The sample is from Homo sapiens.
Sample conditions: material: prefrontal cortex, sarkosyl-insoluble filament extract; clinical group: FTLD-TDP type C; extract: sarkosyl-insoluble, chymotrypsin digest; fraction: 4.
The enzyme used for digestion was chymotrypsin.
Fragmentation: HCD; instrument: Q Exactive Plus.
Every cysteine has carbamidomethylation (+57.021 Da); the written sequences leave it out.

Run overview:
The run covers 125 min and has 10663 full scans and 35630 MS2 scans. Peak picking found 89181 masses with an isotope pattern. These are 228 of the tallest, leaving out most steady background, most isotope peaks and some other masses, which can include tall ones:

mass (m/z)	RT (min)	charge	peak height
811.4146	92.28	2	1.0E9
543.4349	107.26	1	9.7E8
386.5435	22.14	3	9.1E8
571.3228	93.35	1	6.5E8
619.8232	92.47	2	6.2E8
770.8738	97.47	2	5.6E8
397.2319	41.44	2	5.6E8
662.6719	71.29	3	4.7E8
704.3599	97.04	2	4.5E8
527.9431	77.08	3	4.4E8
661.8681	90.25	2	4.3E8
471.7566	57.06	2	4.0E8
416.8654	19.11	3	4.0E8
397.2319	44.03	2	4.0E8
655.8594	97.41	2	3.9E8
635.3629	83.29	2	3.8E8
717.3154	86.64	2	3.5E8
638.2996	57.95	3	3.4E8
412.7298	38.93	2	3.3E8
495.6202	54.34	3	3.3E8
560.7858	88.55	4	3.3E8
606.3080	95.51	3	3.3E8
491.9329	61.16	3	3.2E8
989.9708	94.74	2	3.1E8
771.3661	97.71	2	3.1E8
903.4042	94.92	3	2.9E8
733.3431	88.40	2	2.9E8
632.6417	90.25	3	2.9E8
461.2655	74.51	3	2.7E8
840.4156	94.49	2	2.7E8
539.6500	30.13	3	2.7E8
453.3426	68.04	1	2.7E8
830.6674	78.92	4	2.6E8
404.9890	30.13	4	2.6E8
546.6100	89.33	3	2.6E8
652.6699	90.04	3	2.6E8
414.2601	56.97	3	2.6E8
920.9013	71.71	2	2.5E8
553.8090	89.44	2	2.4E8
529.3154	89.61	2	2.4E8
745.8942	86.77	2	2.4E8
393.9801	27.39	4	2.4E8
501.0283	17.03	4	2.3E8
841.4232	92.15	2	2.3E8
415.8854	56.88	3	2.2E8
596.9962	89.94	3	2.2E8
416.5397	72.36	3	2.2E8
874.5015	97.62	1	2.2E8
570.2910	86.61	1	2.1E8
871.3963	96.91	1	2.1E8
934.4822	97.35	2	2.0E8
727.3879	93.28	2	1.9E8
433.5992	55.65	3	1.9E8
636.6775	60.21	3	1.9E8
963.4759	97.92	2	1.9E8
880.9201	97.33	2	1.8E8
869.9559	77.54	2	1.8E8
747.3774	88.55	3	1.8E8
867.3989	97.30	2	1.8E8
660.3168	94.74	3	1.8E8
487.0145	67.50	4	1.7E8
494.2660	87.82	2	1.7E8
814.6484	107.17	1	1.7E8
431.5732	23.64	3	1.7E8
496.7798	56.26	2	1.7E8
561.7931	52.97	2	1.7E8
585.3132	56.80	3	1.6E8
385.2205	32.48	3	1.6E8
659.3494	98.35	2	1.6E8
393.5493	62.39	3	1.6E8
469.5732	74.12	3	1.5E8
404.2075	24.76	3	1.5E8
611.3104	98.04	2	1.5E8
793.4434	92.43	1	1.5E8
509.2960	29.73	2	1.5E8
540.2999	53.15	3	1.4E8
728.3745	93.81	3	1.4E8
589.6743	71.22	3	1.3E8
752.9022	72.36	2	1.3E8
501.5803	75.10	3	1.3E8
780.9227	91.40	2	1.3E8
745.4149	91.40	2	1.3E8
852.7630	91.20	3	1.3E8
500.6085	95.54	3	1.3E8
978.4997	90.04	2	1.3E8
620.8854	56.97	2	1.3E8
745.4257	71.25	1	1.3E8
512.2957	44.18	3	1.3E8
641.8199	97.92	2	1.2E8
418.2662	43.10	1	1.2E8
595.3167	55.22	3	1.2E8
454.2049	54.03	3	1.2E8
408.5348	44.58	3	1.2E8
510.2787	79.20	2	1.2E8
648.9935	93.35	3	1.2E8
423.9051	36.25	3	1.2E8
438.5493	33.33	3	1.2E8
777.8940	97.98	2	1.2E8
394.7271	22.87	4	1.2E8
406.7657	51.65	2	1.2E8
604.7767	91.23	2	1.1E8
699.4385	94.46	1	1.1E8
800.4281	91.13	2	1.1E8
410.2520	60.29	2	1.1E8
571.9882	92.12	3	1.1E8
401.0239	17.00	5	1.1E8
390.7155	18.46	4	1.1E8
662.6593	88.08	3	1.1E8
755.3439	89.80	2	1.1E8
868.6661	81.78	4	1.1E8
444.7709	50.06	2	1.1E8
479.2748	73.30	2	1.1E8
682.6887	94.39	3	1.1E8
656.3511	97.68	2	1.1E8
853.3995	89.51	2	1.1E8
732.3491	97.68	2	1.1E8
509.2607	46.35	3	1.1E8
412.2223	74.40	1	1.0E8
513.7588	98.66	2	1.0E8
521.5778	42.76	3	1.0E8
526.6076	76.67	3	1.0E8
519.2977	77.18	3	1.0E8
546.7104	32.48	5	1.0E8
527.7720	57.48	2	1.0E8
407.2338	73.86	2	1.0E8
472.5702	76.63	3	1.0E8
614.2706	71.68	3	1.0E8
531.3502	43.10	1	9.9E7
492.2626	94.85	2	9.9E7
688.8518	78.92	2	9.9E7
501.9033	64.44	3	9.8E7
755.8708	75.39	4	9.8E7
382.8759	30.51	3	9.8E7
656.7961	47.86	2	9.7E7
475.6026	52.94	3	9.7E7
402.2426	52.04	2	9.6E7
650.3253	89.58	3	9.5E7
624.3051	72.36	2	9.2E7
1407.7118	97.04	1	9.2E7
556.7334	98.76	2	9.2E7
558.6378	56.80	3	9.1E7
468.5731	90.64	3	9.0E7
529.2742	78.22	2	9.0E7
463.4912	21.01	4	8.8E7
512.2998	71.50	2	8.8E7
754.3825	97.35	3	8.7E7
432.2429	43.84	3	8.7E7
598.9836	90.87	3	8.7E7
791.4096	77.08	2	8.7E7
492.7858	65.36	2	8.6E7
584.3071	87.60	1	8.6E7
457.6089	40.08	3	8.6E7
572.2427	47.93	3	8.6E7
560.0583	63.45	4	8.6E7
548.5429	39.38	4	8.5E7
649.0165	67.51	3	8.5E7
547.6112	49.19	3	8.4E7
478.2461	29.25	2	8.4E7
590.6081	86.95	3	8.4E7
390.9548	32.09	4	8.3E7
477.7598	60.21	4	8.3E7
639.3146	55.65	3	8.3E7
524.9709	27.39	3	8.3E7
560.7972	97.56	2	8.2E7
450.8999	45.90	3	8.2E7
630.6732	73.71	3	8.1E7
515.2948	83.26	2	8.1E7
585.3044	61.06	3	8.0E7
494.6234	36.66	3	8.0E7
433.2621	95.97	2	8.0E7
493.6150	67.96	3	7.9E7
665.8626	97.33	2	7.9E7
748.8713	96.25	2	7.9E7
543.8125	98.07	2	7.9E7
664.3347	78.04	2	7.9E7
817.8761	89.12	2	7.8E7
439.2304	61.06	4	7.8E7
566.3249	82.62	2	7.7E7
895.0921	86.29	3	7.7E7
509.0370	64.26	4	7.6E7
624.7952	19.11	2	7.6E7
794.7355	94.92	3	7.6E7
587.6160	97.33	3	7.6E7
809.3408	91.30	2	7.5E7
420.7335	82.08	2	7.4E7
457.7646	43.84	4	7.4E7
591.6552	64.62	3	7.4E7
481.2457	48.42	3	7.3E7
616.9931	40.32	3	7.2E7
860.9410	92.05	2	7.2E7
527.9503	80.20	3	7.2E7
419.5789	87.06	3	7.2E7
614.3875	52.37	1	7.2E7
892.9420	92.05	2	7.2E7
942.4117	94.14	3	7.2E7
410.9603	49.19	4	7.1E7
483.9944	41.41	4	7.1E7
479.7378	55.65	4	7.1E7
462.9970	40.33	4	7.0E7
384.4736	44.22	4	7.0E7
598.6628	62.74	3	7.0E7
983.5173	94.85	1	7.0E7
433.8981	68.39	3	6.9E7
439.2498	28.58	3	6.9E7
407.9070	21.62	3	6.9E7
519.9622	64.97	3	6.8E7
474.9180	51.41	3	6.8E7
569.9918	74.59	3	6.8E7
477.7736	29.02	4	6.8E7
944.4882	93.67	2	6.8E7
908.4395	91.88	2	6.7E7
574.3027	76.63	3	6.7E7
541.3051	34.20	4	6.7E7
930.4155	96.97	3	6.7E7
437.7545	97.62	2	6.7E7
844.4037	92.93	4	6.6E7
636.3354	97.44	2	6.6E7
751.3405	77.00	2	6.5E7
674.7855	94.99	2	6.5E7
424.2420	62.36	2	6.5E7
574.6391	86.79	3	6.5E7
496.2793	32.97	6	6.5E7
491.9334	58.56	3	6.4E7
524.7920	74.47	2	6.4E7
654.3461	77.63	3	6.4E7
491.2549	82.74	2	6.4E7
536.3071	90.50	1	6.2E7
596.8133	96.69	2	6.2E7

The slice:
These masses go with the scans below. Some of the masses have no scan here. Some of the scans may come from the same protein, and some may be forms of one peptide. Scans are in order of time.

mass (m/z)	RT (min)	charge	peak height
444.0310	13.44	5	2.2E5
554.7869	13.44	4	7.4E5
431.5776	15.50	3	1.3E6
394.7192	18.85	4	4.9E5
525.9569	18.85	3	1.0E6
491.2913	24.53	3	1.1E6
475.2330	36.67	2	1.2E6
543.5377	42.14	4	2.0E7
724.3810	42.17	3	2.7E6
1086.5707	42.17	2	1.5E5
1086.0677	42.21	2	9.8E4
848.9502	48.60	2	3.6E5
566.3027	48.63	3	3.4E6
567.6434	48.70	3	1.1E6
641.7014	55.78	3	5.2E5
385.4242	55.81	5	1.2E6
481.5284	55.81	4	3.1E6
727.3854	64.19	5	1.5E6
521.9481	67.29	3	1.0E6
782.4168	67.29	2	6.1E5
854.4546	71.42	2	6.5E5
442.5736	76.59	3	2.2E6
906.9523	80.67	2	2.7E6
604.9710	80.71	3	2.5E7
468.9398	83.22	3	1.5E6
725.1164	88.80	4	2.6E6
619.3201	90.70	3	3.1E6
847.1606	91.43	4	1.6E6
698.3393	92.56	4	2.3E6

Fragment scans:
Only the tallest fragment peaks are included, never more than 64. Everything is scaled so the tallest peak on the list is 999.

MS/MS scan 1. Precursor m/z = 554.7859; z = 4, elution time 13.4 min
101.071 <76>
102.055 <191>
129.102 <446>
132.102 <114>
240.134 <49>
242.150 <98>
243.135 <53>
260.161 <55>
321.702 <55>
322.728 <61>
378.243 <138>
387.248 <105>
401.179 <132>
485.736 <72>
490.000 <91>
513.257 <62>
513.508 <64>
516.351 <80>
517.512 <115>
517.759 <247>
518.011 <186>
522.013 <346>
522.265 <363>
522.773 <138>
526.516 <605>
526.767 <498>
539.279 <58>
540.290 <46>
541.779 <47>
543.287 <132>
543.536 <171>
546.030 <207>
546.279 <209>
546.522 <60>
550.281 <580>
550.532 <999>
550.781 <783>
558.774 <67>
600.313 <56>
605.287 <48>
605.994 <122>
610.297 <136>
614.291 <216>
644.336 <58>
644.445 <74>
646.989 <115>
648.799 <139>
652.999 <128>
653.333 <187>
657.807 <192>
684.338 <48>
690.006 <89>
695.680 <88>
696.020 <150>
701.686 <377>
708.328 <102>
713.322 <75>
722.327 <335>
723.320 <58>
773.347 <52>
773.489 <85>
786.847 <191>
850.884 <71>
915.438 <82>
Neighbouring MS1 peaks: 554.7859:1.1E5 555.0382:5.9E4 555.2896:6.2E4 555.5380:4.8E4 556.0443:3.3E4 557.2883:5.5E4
Proposed sequence: ERDLQGRDEQSEEKKKQL (prob. 0.99)
Explained peaks: 101.071 is immonium Q | 102.055 is a1 | 132.102 is y1 | 242.150 is y2-H2O | 243.135 is y2-NH3 | 260.161 is y2 | 322.728 is y5^2+ | 378.243 is y6-H2O^2+ | 387.248 is y6^2+ | 401.179 is b3 | 485.736 is b8^2+ | 516.351 is y4 | 550.281 is parent-H2O^4+ | 550.532 is parent-NH3^4+ | 550.781 is parent-NH3^4+ isotope | 605.287 is b10-H2O^2+ | 605.994 is y15^3+ | 610.297 is b15^3+ | 614.291 is b10^2+ | 644.336 is y16^3+ | 644.445 is y5 | 648.799 is b11-H2O^2+ | 652.999 is b16^3+ | 653.333 is b16^3+ isotope | 657.807 is b11^2+ | 695.680 is b17^3+ | 696.020 is b17^3+ isotope | 713.322 is b12-H2O^2+ | 722.327 is b12^2+ | 773.489 is y6 | 786.847 is b13^2+

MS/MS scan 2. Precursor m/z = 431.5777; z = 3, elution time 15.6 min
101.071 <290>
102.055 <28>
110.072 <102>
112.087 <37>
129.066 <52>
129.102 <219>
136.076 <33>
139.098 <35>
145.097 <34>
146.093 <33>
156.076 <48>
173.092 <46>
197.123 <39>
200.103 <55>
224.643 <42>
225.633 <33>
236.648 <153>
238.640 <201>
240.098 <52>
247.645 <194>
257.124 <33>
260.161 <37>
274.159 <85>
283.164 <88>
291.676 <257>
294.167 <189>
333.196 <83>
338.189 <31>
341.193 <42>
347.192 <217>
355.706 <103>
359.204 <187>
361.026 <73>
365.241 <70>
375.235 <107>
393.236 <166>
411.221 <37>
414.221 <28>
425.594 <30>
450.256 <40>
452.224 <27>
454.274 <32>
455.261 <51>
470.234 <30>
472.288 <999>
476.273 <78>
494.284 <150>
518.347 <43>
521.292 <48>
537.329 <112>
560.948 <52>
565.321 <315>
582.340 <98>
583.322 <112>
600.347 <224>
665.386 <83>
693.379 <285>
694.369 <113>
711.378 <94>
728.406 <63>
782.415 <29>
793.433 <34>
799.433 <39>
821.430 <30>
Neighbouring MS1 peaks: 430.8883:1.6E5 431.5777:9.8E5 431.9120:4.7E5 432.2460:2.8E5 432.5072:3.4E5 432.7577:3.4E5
Proposed sequence: RHVTAQQPSRL (prob. 0.99)
Explained peaks: 101.071 is immonium Q | 110.072 is immonium H | 112.087 is immonium R-NH3 | 145.097 is internal-TA-CO | 173.092 is internal-TA | 197.123 is b3^2+ | 200.103 is internal-AQ | 236.648 is y4^2+ | 238.640 is b4-H2O^2+ | 247.645 is b4^2+ | 257.124 is internal-QQ | 274.159 is b5-H2O^2+ | 283.164 is b5^2+ | 294.167 is b2 | 338.189 is b6-H2O^2+ | 341.193 is internal-PSR | 347.192 is b6^2+ | 365.241 is a3 | 375.235 is y3 | 393.236 is b3 | 411.221 is b7^2+ | 454.274 is y4-H2O | 455.261 is y4-NH3 | 472.288 is y4 | 476.273 is b4-H2O | 494.284 is b4 | 537.329 is a5 | 565.321 is b5 | 582.340 is y5-H2O | 583.322 is y5-NH3 | 600.347 is y5 | 665.386 is a6 | 693.379 is b6 | 711.378 is y6-NH3 | 728.406 is y6 | 782.415 is y7-NH3 | 821.430 is b7

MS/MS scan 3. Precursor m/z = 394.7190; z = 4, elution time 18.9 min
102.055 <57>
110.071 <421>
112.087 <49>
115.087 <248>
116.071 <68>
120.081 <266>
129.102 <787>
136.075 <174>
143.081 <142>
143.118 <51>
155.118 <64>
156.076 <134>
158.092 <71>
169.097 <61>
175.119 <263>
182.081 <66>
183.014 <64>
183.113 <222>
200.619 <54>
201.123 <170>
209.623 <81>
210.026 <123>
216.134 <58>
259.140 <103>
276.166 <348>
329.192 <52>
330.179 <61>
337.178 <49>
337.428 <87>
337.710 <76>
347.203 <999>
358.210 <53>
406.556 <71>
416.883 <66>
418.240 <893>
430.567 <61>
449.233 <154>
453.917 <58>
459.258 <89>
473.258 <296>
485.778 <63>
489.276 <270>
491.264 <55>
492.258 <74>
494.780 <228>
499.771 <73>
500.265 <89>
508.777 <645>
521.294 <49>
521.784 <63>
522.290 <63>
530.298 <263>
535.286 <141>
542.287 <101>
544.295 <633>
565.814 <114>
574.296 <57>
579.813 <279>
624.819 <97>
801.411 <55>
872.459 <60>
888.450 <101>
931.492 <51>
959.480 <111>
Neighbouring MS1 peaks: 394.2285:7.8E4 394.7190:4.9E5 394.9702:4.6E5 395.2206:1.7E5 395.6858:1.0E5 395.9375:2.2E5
Proposed sequence: KSSSIQRSAAAAAATR (prob. 0.99)
Explained peaks: 112.087 is immonium R-NH3 | 143.081 is b3-H2O^2+ | 158.092 is y1-NH3 | 175.119 is y1 | 183.113 is internal-SI-H2O | 200.619 is y4-H2O^2+ | 201.123 is internal-SI | 209.623 is y4^2+ | 216.134 is b2 | 259.140 is y2-NH3 | 276.166 is y2 | 329.192 is y3-H2O | 330.179 is y3-NH3 | 347.203 is y3 | 418.240 is y4 | 473.258 is b9^2+ | 489.276 is y5 | 499.771 is b10-H2O^2+ | 500.265 is b10-NH3^2+ | 508.777 is b10^2+ | 535.286 is b11-H2O^2+ | 544.295 is b11^2+ | 579.813 is b12^2+

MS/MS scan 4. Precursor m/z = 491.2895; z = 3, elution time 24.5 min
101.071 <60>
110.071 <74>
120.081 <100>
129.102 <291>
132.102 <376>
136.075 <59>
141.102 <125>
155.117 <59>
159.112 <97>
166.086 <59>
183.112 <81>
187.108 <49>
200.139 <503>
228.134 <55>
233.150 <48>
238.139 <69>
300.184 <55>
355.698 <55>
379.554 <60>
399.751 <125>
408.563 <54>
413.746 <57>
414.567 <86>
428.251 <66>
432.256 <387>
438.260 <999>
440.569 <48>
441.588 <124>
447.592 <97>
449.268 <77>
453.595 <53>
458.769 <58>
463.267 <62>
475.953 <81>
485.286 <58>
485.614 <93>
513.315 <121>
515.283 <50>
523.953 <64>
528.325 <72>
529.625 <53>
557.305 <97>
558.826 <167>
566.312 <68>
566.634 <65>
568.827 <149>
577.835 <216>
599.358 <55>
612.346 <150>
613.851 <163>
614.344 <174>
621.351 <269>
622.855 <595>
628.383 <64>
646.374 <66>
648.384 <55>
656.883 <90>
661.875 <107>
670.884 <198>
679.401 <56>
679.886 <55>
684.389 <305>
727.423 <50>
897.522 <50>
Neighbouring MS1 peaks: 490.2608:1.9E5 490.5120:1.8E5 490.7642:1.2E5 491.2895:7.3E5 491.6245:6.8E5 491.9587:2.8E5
Proposed sequence: VGRSKAQVAKESVL (prob. 0.99)
Explained peaks: 101.071 is immonium Q | 129.102 is a2 | 132.102 is y1 | 300.184 is b6^2+ | 355.698 is b7-NH3^2+ | 413.746 is b8^2+ | 428.251 is y8-H2O^2+ | 449.268 is b9^2+ | 485.286 is parent-H2O^3+ | 485.614 is parent-NH3^3+ | 513.315 is b10^2+ | 528.325 is b5 | 568.827 is b11-H2O^2+ | 577.835 is b11^2+ | 599.358 is b6 | 612.346 is b12-H2O^2+ | 621.351 is b12^2+ | 646.374 is y6 | 661.875 is b13-H2O^2+ | 670.884 is b13^2+ | 727.423 is b7 | 897.522 is b9

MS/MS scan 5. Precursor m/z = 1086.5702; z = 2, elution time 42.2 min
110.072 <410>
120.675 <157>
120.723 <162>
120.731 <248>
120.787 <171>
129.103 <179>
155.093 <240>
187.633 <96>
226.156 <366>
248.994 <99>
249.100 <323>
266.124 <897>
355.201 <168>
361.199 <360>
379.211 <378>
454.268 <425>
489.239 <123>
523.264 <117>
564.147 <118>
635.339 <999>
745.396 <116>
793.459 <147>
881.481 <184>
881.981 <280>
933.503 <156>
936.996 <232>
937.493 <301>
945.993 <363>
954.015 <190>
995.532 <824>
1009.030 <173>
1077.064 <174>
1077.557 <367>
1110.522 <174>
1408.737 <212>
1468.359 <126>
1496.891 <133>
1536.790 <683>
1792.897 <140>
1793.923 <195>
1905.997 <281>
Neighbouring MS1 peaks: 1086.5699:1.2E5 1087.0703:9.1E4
Proposed sequence: HQIGSGKCEIKVAQPKEVY picked at isotope +1 (prob. 0.99)
Explained peaks: 110.072 is immonium H | 226.156 is internal-PK | 249.100 is b2-NH3 | 266.124 is b2 | 361.199 is b3-H2O | 379.211 is b3 | 454.268 is internal-PKEV | 523.264 is b5 | 635.339 is y5 | 745.396 is y6-H2O | 881.481 is b16^2+ | 881.981 is b16^2+ isotope | 933.503 is y8 | 936.996 is b17-H2O^2+ | 937.493 is b17-NH3^2+ | 945.993 is b17^2+ | 995.532 is b18^2+ | 1009.030 is y18-NH3^2+ | 1077.064 is parent-H2O^2+ | 1077.557 is parent-NH3^2+ | 1110.522 is b10 | 1408.737 is b13 | 1536.790 is b14 | 1792.897 is y16 | 1905.997 is y17

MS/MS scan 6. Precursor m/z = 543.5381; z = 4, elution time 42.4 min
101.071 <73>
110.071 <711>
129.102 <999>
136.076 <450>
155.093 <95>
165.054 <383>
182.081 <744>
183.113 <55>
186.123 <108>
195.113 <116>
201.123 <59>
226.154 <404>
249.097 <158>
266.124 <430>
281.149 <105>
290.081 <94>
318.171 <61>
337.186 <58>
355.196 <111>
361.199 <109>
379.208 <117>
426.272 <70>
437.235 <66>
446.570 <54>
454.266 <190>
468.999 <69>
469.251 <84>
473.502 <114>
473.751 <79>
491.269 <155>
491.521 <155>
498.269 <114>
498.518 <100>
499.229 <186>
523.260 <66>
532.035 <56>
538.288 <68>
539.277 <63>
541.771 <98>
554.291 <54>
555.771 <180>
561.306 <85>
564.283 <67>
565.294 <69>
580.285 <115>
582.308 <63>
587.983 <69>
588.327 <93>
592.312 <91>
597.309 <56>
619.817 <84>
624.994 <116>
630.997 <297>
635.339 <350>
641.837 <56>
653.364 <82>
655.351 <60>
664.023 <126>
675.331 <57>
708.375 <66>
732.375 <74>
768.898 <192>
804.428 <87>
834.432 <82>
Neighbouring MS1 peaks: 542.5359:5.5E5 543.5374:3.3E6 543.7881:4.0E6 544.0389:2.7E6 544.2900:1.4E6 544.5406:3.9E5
Proposed sequence: HQIGSGKCEIKVAQPKEVY (prob. 0.99)
Explained peaks: 101.071 is immonium Q | 110.071 is immonium H | 136.076 is immonium Y | 182.081 is y1 | 186.123 is internal-GK | 226.154 is internal-PK | 249.097 is b2-NH3 | 266.124 is b2 | 281.149 is y2 | 290.081 is internal-CE | 318.171 is y5^2+ | 337.186 is internal-PKE-H2O | 355.196 is internal-PKE | 361.199 is b3-H2O | 379.208 is b3 | 446.570 is b12^3+ | 454.266 is internal-PKEV | 499.229 is b9^2+ | 523.260 is b5 | 538.288 is y4 | 539.277 is parent-NH3^4+ | 555.771 is b10^2+ | 580.285 is b6 | 587.983 is b16^3+ | 619.817 is b11^2+ | 630.997 is b17^3+ | 635.339 is y5 | 664.023 is b18^3+ | 708.375 is b7 | 732.375 is y12^2+ | 768.898 is b14^2+ | 834.432 is y7

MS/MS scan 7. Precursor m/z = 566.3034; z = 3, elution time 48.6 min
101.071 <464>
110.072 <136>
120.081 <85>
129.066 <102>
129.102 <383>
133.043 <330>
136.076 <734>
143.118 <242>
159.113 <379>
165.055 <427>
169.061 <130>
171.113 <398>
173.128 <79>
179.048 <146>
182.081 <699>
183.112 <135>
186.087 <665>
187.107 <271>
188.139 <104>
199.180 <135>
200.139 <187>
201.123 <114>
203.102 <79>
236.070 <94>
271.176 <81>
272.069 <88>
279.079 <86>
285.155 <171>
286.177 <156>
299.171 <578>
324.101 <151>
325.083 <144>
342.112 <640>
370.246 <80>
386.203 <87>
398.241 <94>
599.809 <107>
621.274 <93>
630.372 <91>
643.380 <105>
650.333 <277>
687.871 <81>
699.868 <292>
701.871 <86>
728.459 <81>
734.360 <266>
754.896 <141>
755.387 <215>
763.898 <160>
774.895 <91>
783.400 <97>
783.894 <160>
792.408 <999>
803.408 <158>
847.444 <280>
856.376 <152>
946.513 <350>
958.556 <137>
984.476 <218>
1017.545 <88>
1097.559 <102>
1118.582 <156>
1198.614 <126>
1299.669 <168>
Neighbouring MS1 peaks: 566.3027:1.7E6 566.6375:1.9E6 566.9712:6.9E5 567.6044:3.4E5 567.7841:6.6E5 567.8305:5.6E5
Proposed sequence: LGQVTTIKKGVTECY (prob. 0.99)
Explained peaks: 101.071 is immonium Q | 133.043 is immonium C(cam) | 136.076 is immonium Y | 143.118 is a2 | 171.113 is b2 | 173.128 is internal-VT-CO | 182.081 is y1 | 183.112 is internal-VT-H2O | 186.087 is internal-GQ | 201.123 is internal-VT | 203.102 is internal-TT | 271.176 is a3 | 285.155 is internal-GQV | 299.171 is b3 | 324.101 is y2-H2O | 342.112 is y2 | 370.246 is a4 | 386.203 is internal-GQVT | 398.241 is b4 | 599.809 is y10^2+ | 650.333 is y11^2+ | 699.868 is y12^2+ | 754.896 is y13-H2O^2+ | 755.387 is y13-NH3^2+ | 763.898 is y13^2+ | 783.400 is y14-H2O^2+ | 783.894 is y14-NH3^2+ | 792.408 is y14^2+ | 984.476 is y8 | 1097.559 is y9 | 1198.614 is y10 | 1299.669 is y11

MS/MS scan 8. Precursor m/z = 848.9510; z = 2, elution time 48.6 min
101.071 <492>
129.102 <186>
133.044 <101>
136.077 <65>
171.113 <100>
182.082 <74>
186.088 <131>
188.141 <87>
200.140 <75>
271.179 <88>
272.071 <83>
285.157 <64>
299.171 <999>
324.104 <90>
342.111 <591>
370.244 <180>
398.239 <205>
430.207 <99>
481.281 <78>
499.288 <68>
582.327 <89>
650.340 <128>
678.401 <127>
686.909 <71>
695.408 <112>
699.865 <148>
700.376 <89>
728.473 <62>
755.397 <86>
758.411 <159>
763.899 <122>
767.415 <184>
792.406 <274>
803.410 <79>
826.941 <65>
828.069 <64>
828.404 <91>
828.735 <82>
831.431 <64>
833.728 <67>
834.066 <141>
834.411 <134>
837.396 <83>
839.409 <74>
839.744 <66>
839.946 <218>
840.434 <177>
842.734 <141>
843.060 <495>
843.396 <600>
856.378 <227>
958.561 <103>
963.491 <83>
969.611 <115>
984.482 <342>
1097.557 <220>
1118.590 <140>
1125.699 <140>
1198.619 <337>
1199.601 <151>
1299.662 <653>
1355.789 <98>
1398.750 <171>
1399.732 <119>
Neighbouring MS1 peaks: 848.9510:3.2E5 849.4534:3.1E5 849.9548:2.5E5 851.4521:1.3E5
Same neutral mass as scan 7, at another charge and at about the same time. Shared peaks include that scan's y8, y9, y10, y11, y11^2+, y12^2+, y13^2+ and y14^2+.
Proposed sequence: LGQVTTIKKGVTECY (prob. 0.99)
Explained peaks: 101.071 is immonium Q | 133.044 is immonium C(cam) | 136.077 is immonium Y | 171.113 is b2 | 182.082 is y1 | 186.088 is internal-GQ | 271.179 is a3 | 285.157 is internal-GQV | 299.171 is b3 | 342.111 is y2 | 370.244 is a4 | 398.239 is b4 | 481.281 is b5-H2O | 499.288 is b5 | 582.327 is b6-H2O | 650.340 is y11^2+ | 678.401 is b13^2+ | 695.408 is b7-H2O | 699.865 is y12^2+ | 755.397 is y13-NH3^2+ | 758.411 is b14^2+ | 763.899 is y13^2+ | 792.406 is y14^2+ | 839.946 is parent-H2O^2+ | 840.434 is parent-NH3^2+ | 856.378 is y7 | 969.611 is b9 | 984.482 is y8 | 1097.557 is y9 | 1125.699 is b11 | 1198.619 is y10 | 1299.662 is y11 | 1355.789 is b13 | 1398.750 is y12

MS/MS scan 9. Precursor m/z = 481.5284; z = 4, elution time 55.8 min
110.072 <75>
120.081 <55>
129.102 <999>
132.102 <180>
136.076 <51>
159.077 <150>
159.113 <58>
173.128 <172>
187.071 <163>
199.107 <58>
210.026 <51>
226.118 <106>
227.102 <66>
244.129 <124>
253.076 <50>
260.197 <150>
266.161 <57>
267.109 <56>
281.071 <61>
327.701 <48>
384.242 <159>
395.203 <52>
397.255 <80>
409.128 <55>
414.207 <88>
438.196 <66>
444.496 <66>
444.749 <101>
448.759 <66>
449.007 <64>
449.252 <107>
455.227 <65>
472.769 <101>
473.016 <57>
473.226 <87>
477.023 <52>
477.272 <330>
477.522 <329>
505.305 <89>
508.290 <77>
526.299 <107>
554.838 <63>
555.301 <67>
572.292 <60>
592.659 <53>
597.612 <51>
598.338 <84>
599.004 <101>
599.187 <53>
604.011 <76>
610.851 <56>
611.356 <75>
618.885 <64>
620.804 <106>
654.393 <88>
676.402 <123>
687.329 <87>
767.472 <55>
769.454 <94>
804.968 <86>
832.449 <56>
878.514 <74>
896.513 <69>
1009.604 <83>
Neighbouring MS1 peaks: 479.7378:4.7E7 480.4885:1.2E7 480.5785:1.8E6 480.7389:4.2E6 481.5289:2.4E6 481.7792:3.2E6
Proposed sequence: KDAASVDKVLELKEHKL (prob. 0.99)
Explained peaks: 110.072 is immonium H | 132.102 is y1 | 159.077 is internal-AS | 187.071 is internal-DA | 226.118 is b2-H2O | 227.102 is b2-NH3 | 244.129 is b2 | 260.197 is y2 | 266.161 is internal-HK | 267.109 is internal-EH | 327.701 is y5^2+ | 384.242 is y6^2+ | 395.203 is internal-KEH | 397.255 is y3 | 448.759 is y7^2+ | 455.227 is b5-H2O | 477.023 is parent-H2O^4+ | 477.272 is parent-NH3^4+ | 477.522 is parent-NH3^4+ isotope | 505.305 is y8^2+ | 508.290 is y4-H2O | 526.299 is y4 | 554.838 is y9^2+ | 555.301 is b15^3+ | 599.004 is y16^3+ | 618.885 is y10^2+ | 654.393 is y5 | 676.402 is y11^2+ | 687.329 is b7 | 767.472 is y6 | 769.454 is y13^2+ | 804.968 is y14^2+ | 832.449 is b15^2+ | 878.514 is y7-H2O | 896.513 is y7 | 1009.604 is y8

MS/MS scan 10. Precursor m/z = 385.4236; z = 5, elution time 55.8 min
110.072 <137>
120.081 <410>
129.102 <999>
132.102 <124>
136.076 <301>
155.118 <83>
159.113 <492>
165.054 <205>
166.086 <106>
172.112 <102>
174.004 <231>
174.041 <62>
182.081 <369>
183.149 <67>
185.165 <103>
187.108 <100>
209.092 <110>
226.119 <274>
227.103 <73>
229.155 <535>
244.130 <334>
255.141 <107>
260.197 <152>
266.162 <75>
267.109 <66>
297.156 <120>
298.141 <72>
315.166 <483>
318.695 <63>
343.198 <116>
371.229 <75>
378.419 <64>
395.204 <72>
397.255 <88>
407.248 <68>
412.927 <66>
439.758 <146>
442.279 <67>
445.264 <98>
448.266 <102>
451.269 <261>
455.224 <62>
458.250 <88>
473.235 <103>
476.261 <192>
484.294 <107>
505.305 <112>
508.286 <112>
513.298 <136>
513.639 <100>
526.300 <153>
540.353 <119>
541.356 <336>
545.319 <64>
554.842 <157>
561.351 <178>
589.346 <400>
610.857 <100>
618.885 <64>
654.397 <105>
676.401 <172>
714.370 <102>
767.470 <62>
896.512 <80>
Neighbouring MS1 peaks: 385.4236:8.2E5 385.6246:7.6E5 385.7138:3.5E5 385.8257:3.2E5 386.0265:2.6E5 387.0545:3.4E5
Same neutral mass as scan 9, in a different charge state and at about the same time. Recurring here: scan 9's y4, y5, y6, y7, y8^2+, y9^2+, y10^2+ and y11^2+.
Proposed sequence: KDAASVDKVLELKEHKL (prob. 0.99)
Explained peaks: 110.072 is immonium H | 132.102 is y1 | 226.119 is b2-H2O | 227.103 is b2-NH3 | 244.130 is b2 | 255.141 is y4-NH3^2+ | 260.197 is y2 | 297.156 is b3-H2O | 298.141 is b3-NH3 | 315.166 is b3 | 318.695 is y5-H2O^2+ | 343.198 is b10^3+ | 371.229 is internal-ELK | 395.204 is internal-KEH | 397.255 is y3 | 412.927 is y10^3+ | 439.758 is y7-H2O^2+ | 451.269 is y11^3+ | 455.224 is b5-H2O | 473.235 is b5 | 484.294 is y12^3+ | 505.305 is y8^2+ | 508.286 is y4-H2O | 513.298 is y13^3+ | 526.300 is y4 | 554.842 is y9^2+ | 618.885 is y10^2+ | 654.397 is y5 | 676.401 is y11^2+ | 767.470 is y6 | 896.512 is y7

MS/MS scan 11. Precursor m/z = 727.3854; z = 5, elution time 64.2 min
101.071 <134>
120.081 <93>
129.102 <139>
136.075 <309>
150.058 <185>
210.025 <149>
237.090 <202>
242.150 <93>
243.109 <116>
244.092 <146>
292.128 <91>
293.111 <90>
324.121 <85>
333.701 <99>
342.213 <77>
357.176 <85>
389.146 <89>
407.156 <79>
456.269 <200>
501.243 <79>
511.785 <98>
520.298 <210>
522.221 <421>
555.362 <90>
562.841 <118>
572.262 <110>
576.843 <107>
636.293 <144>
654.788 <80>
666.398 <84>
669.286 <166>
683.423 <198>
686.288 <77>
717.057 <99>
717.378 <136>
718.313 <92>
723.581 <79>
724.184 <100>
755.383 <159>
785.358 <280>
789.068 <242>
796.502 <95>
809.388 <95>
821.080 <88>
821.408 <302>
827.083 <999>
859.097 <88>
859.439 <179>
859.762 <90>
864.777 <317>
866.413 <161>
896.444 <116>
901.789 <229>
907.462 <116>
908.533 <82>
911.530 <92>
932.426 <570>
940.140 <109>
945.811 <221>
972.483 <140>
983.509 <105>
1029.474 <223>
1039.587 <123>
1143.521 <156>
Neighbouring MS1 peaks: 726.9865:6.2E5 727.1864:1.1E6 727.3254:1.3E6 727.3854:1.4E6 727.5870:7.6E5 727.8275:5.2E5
Proposed sequence: KKANLQIDQINTDLNLERSHAQKNENARQQL picked at isotope +2 (prob. 0.40); or KKANLQIDQINTDLN(+0.98)LERSHAQKNENARQQL picked at isotope +1 (prob. 0.20); or KKANLQIDQIN(+0.98)TDLNLERSHAQKNENARQQL picked at isotope +1 (prob. 0.15); or KKANLQIDQINTDLNLERSHAQ(+0.98)KNENARQQL picked at isotope +1 (prob. 0.05)
Deamidation and a 13C precursor both add about 1 Da.
Explained peaks, taking the likeliest candidate: 101.071 is immonium Q | 129.102 is b2^2+ | 242.150 is y2-H2O | 244.092 is internal-DQ | 333.701 is b6-NH3^2+ | 342.213 is b6^2+ | 357.176 is internal-QID | 456.269 is b8^2+ | 511.785 is b9-NH3^2+ | 520.298 is b9^2+ | 555.362 is b5 | 576.843 is b10^2+ | 666.398 is b6-NH3 | 683.423 is b6 | 723.581 is parent-NH3^5+ | 755.383 is y19^3+ | 789.068 is y20^3+ | 796.502 is b7 | 827.083 is y21^3+ | 864.777 is y22^3+ | 896.444 is y15-NH3^2+ | 907.462 is y23^3+ | 911.530 is b8 | 945.811 is y24^3+ | 972.483 is y8 | 983.509 is y25^3+ | 1039.587 is b9

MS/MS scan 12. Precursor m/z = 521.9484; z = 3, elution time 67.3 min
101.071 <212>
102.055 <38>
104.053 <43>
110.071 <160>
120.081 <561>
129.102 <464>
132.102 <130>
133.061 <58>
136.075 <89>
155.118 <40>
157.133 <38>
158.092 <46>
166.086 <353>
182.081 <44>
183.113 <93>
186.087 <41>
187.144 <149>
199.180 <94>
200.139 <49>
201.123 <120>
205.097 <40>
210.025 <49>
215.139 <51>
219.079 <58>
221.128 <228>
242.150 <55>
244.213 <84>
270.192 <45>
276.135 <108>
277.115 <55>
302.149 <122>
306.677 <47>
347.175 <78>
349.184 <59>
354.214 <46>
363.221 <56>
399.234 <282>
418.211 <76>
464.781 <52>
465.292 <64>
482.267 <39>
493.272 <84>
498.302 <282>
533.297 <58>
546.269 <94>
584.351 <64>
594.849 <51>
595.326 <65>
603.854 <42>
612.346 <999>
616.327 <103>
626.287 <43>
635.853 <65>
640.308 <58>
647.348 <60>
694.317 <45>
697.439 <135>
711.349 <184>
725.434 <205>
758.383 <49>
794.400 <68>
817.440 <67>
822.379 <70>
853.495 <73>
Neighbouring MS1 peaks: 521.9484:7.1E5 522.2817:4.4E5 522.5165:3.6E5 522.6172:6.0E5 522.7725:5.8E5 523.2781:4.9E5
Proposed sequence: RLEVNLQAM(+15.99)KAQF (prob. 0.99)
Explained peaks: 101.071 is immonium Q | 102.055 is immonium E | 104.053 is immonium M | 120.081 is immonium F | 166.086 is y1 | 200.139 is internal-KA | 219.079 is internal-AM(+15.99) | 242.150 is internal-LQ | 270.192 is b2 | 276.135 is y2-H2O | 277.115 is y2-NH3 | 306.677 is b5^2+ | 347.175 is internal-AM(+15.99)K | 354.214 is b6-H2O^2+ | 363.221 is b6^2+ | 399.234 is b3 | 418.211 is internal-AM(+15.99)KA | 493.272 is y4 | 498.302 is b4 | 584.351 is a5 | 595.326 is b5-NH3 | 612.346 is b5 | 635.853 is b11^2+ | 640.308 is y5 | 647.348 is y6-CH4SO | 694.317 is y6-NH3 | 697.439 is a6 | 711.349 is y6 | 725.434 is b6 | 822.379 is y7-NH3 | 853.495 is b7

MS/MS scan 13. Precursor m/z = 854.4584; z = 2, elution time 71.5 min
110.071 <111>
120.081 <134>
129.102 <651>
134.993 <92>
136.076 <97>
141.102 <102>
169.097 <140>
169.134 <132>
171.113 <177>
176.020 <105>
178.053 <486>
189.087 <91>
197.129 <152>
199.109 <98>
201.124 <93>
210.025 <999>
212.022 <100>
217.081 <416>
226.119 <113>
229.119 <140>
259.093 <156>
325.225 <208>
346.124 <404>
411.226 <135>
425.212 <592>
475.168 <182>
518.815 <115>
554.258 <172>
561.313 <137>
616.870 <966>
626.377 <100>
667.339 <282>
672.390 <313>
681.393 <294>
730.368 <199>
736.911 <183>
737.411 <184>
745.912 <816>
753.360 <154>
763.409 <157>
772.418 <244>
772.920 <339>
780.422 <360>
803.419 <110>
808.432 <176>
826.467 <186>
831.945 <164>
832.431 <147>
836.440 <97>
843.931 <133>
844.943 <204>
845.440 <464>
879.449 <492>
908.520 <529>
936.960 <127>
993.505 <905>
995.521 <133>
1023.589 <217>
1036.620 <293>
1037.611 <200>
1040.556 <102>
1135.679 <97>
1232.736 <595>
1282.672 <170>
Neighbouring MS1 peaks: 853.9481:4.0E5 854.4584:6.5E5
Proposed sequence: TDEEPVKKLLESRY picked at isotope +1 (prob. 0.90)
Explained peaks: 136.076 is immonium Y | 169.134 is internal-PV-CO | 189.087 is a2 | 197.129 is internal-PV | 217.081 is b2 | 259.093 is internal-EE | 325.225 is internal-PVK | 346.124 is b3 | 425.212 is y3 | 475.168 is b4 | 518.815 is y8^2+ | 554.258 is y4 | 616.870 is y10^2+ | 667.339 is y5 | 672.390 is y11-H2O^2+ | 681.393 is y11^2+ | 736.911 is y12-H2O^2+ | 737.411 is y12-NH3^2+ | 745.912 is y12^2+ | 763.409 is b13^2+ | 780.422 is y6 | 803.419 is y13^2+ | 844.943 is parent-H2O^2+ | 845.440 is parent-NH3^2+ | 908.520 is y7 | 1036.620 is y8 | 1040.556 is b9 | 1135.679 is y9 | 1232.736 is y10 | 1282.672 is b11

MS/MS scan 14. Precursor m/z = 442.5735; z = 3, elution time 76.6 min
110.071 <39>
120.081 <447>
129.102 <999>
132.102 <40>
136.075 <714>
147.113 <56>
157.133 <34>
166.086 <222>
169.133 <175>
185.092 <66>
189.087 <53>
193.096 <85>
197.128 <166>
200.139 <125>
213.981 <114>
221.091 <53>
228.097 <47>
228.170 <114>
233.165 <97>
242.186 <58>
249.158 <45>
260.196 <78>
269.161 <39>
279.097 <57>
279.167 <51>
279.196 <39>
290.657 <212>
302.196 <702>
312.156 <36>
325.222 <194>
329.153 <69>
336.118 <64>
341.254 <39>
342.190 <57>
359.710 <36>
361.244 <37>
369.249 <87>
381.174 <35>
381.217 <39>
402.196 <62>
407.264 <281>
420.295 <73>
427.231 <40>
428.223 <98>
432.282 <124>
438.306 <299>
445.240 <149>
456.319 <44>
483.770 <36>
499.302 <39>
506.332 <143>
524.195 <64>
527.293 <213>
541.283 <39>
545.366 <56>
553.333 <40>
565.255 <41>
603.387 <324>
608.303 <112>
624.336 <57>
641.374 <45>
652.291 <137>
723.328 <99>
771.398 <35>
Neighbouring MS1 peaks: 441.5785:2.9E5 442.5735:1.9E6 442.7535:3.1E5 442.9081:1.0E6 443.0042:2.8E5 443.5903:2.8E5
Proposed sequence: AKSTGYDPVKLF (prob. 0.99)
Explained peaks: 120.081 is immonium F | 136.075 is immonium Y | 166.086 is y1 | 169.133 is internal-PV-CO | 189.087 is internal-ST | 193.096 is internal-GY-CO | 197.128 is internal-PV | 200.139 is b2 | 221.091 is internal-GY | 228.170 is internal-VK | 242.186 is internal-KL | 269.161 is b3-H2O | 279.097 is internal-YD | 279.167 is y2 | 302.196 is y5^2+ | 312.156 is internal-DPV | 325.222 is internal-PVK | 336.118 is internal-GYD | 341.254 is internal-VKL | 359.710 is y6^2+ | 407.264 is y3 | 427.231 is b5-H2O | 438.306 is internal-PVKL | 445.240 is b5 | 506.332 is y4 | 603.387 is y5 | 608.303 is b6 | 723.328 is b7

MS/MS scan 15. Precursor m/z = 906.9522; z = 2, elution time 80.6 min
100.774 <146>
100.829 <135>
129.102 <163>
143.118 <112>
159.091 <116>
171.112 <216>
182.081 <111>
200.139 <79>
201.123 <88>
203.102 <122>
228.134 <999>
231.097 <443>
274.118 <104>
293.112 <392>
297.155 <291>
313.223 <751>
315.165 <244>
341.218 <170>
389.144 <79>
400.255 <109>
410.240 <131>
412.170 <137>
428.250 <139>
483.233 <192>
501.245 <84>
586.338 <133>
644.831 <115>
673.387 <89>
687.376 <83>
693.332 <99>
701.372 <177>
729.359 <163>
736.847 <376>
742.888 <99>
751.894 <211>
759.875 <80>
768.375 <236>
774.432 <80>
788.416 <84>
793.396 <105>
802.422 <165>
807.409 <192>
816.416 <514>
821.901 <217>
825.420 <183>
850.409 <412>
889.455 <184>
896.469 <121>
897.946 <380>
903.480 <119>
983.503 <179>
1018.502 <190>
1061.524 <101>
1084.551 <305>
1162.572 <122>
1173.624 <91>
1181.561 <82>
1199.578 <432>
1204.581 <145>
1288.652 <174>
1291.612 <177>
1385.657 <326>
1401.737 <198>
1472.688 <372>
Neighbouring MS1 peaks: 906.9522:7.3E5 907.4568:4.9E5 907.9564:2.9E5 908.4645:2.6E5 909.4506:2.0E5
Proposed sequence: IGGLSWDTSKKDLTEY (prob. 0.99)
Explained peaks: 143.118 is a2 | 159.091 is immonium W | 171.112 is b2 | 182.081 is y1 | 200.139 is a3 | 201.123 is internal-LS | 203.102 is internal-TE-CO | 228.134 is b3 | 231.097 is internal-TE | 274.118 is internal-SW | 293.112 is y2-H2O | 313.223 is a4 | 315.165 is internal-GGLS | 341.218 is b4 | 389.144 is internal-SWD | 400.255 is a5 | 410.240 is b5-H2O | 412.170 is y3 | 428.250 is b5 | 644.831 is b12^2+ | 693.332 is y11^2+ | 701.372 is b13^2+ | 729.359 is b7 | 736.847 is y12^2+ | 742.888 is b14-H2O^2+ | 751.894 is b14^2+ | 768.375 is y6 | 793.396 is y13^2+ | 807.409 is b15-H2O^2+ | 816.416 is b15^2+ | 821.901 is y14^2+ | 850.409 is y15^2+ | 896.469 is y7 | 897.946 is parent-H2O^2+ | 983.503 is y8 | 1084.551 is y9 | 1173.624 is b11 | 1181.561 is y10-H2O | 1199.578 is y10 | 1288.652 is b12 | 1385.657 is y11 | 1401.737 is b13 | 1472.688 is y12

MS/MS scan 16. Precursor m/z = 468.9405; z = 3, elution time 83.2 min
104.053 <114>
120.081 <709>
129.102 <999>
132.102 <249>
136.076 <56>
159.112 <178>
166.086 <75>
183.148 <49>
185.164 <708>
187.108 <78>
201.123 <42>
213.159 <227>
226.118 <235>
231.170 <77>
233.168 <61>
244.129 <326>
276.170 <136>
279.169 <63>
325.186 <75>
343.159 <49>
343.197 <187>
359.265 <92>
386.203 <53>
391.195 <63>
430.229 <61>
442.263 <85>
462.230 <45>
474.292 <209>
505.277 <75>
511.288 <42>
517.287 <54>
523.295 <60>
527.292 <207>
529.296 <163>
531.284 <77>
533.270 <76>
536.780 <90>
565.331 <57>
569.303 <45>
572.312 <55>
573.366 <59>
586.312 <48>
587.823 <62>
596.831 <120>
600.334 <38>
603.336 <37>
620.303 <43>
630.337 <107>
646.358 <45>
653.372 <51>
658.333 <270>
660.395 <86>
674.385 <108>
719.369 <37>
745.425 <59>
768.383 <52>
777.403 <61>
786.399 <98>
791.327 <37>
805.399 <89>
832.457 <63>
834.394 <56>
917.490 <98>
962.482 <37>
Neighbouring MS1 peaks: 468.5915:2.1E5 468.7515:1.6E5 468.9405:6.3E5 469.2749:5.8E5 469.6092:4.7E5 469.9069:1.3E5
Proposed sequence: VLFKDAASVDKVL (prob. 0.99)
Explained peaks: 120.081 is immonium F | 132.102 is y1 | 185.164 is a2 | 213.159 is b2 | 231.170 is y2 | 343.197 is internal-VDK | 359.265 is y3 | 386.203 is internal-KDAA | 391.195 is internal-FKD | 430.229 is internal-SVDK | 442.263 is internal-VDKV | 462.230 is internal-FKDA | 474.292 is y4 | 523.295 is y10^2+ | 573.366 is y5 | 587.823 is b11^2+ | 596.831 is y11^2+ | 653.372 is y12^2+ | 660.395 is y6 | 674.385 is b6 | 745.425 is b7 | 832.457 is b8 | 917.490 is y9

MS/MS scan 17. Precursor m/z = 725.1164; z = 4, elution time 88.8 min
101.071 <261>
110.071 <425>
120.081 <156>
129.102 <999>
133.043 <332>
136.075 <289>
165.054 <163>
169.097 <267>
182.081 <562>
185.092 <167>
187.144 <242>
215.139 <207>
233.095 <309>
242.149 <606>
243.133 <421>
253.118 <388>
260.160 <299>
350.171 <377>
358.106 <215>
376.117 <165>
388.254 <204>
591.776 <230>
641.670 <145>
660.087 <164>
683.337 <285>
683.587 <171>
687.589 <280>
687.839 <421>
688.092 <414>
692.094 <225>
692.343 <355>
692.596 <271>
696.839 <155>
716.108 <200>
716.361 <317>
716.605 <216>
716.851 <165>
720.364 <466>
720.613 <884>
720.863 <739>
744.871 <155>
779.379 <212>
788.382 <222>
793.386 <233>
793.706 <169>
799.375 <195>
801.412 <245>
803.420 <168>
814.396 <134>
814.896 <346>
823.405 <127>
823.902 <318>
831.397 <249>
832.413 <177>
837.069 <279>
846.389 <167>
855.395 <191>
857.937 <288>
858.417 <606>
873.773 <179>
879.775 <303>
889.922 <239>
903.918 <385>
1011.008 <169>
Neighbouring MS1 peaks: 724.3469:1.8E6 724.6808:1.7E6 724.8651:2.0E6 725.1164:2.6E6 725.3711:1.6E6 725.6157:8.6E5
Proposed sequence: EMDLKDLEAHIDSANKNRDEAIKQL picked at isotope +1 (prob. 0.90)
Explained peaks: 101.071 is immonium Q | 110.071 is immonium H | 233.095 is a2 | 242.149 is y2-H2O | 243.133 is y2-NH3 | 260.160 is y2 | 358.106 is b3-H2O | 376.117 is b3 | 388.254 is y3 | 591.776 is b10^2+ | 641.670 is y17^3+ | 720.364 is parent-H2O^4+ | 720.613 is parent-NH3^4+ | 720.863 is parent-NH3^4+ isotope | 799.375 is b21^3+ | 801.412 is y14^2+ | 803.420 is y21^3+ | 837.069 is b22^3+ | 879.775 is b23^3+

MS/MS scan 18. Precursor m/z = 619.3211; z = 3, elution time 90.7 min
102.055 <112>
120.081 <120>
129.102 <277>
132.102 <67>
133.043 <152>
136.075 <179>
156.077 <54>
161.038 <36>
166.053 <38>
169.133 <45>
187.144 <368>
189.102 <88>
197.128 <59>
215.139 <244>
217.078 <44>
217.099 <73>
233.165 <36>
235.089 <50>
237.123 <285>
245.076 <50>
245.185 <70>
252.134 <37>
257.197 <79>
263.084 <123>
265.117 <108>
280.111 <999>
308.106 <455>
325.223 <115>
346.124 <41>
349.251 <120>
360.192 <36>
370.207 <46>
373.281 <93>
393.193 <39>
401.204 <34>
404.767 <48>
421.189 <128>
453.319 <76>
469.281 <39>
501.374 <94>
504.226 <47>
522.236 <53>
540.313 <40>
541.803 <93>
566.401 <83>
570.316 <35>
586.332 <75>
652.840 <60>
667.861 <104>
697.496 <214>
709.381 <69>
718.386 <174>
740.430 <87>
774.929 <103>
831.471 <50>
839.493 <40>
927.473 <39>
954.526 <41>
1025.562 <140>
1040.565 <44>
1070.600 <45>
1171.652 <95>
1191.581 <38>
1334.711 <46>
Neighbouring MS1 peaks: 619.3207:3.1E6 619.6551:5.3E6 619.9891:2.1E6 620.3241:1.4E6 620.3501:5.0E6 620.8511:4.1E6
Proposed sequence: CFITYTDEEPVKKLL (prob. 0.99)
Explained peaks: 102.055 is immonium E | 120.081 is immonium F | 132.102 is y1 | 133.043 is a1 | 136.075 is immonium Y | 169.133 is internal-PV-CO | 187.144 is y3^2+ | 197.128 is internal-PV | 215.139 is internal-IT | 237.123 is internal-TY-CO | 245.076 is internal-DE | 245.185 is y2 | 257.197 is internal-KK | 265.117 is internal-TY | 280.111 is a2 | 308.106 is b2 | 325.223 is internal-PVK | 346.124 is internal-TDE | 349.251 is y6^2+ | 373.281 is y3 | 393.193 is a3 | 404.767 is y7-H2O^2+ | 421.189 is b3 | 453.319 is internal-PVKK | 501.374 is y4 | 504.226 is b4-H2O | 522.236 is b4 | 566.401 is internal-PVKKL | 586.332 is y10^2+ | 667.861 is y11^2+ | 697.496 is y6 | 709.381 is y12-H2O^2+ | 718.386 is y12^2+ | 774.929 is y13^2+ | 1070.600 is y9 | 1171.652 is y10 | 1334.711 is y11

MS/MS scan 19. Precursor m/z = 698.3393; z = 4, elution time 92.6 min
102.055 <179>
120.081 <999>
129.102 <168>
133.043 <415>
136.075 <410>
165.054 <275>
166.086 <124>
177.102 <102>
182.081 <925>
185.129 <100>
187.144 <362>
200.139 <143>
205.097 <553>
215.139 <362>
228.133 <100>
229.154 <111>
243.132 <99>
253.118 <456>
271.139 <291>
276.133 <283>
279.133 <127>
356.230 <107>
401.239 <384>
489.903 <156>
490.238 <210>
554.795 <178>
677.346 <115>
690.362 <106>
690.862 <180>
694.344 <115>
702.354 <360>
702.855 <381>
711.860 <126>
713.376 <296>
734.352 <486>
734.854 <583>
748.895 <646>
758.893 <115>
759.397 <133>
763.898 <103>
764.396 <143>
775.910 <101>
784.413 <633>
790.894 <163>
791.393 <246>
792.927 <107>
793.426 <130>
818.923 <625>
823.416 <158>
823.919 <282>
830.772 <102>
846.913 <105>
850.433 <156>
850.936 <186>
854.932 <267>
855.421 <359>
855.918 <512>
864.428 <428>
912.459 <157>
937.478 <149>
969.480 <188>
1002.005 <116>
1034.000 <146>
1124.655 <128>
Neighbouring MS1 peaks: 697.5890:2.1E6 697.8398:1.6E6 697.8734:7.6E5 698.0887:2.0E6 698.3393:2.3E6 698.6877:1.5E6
Proposed sequence: FGAFGEIEN(+0.98)IELPM(+15.99)DTKTNERRGF picked at isotope +2 (prob. 0.85)
Explained peaks: 102.055 is immonium E | 120.081 is immonium F | 166.086 is y1 | 177.102 is a2 | 205.097 is b2 | 276.133 is b3 | 489.903 is y12^3+ | 490.238 is y12^3+ isotope | 554.795 is y9^2+ | 702.354 is y12-CH4SO^2+ | 702.855 is y12-CH4SO^2+ isotope | 734.352 is y12^2+ | 734.854 is y12^2+ isotope | 758.893 is y13-CH4SO^2+ | 759.397 is y13-CH4SO^2+ isotope | 790.894 is y13^2+ | 791.393 is y13^2+ isotope | 823.416 is y14-CH4SO^2+ | 823.919 is y14-CH4SO^2+ isotope | 855.421 is y14^2+ | 855.918 is y14^2+ isotope | 937.478 is y16-CH4SO^2+ | 969.480 is y16^2+ | 1034.000 is y17^2+

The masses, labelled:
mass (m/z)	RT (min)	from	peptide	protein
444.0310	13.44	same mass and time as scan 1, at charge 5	ERDLQGRDEQSEEKKKQL	MYH9
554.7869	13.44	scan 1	ERDLQGRDEQSEEKKKQL	MYH9
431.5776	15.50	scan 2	RHVTAQQPSRL	HNRNPDL
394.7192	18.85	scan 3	KSSSIQRSAAAAAATR	HNRNPDL
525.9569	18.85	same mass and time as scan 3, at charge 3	KSSSIQRSAAAAAATR	HNRNPDL
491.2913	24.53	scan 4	VGRSKAQVAKESVL	UBA2
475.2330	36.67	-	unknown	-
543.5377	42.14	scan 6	HQIGSGKCEIKVAQPKEVY	HNRNPDL
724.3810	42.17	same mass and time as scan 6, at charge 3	HQIGSGKCEIKVAQPKEVY	HNRNPDL
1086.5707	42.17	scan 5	HQIGSGKCEIKVAQPKEVY picked at isotope +1	HNRNPDL
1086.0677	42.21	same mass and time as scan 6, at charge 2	HQIGSGKCEIKVAQPKEVY	HNRNPDL
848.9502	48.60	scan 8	LGQVTTIKKGVTECY	UBA2
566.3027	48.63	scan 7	LGQVTTIKKGVTECY	UBA2
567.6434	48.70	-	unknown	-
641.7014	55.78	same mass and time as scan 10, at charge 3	KDAASVDKVLELKEHKL	HNRNPDL
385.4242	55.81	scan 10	KDAASVDKVLELKEHKL	HNRNPDL
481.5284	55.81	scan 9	KDAASVDKVLELKEHKL	HNRNPDL
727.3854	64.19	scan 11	KKANLQIDQINTDLNLERSHAQKNENARQQL picked at isotope +2 (uncertain)	MYH9
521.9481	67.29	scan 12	RLEVNLQAM(+15.99)KAQF	MYH9
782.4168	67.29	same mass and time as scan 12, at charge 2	RLEVNLQAM(+15.99)KAQF	MYH9
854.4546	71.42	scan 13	TDEEPVKKLLESRY picked at isotope +1	HNRNPDL
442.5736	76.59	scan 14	AKSTGYDPVKLF	UBA2
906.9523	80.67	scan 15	IGGLSWDTSKKDLTEY	HNRNPDL
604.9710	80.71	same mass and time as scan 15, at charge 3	IGGLSWDTSKKDLTEY	HNRNPDL
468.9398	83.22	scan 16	VLFKDAASVDKVL	HNRNPDL
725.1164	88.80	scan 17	EMDLKDLEAHIDSANKNRDEAIKQL picked at isotope +1	MYH9
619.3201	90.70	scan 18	CFITYTDEEPVKKLL	HNRNPDL
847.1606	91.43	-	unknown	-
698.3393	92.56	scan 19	FGAFGEIEN(+0.98)IELPM(+15.99)DTKTNERRGF picked at isotope +2	HNRNPDL

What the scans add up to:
- Scans 1, 11, 12 and 17: 4 peptides of Myosin-9 (MYH9, P35579). These scans cover residues 1557-1587, 1616-1640 and 1753-1783 of its 1960 residues.
- Scans 2, 3, 5, 6, 9, 10, 13, 15, 16, 18 and 19: 9 peptides of Heterogeneous nuclear ribonucleoprotein D-like (HNRNPDL, O14979). These scans cover residues 59-69, 91-106, 152-167, 194-213 and 253-314 of its 420 residues.
- Scans 4, 7, 8 and 14: 3 peptides of SUMO-activating enzyme subunit 2 (UBA2, Q9UBT2). These scans cover residues 68-81, 145-159 and 244-255 of its 640 residues.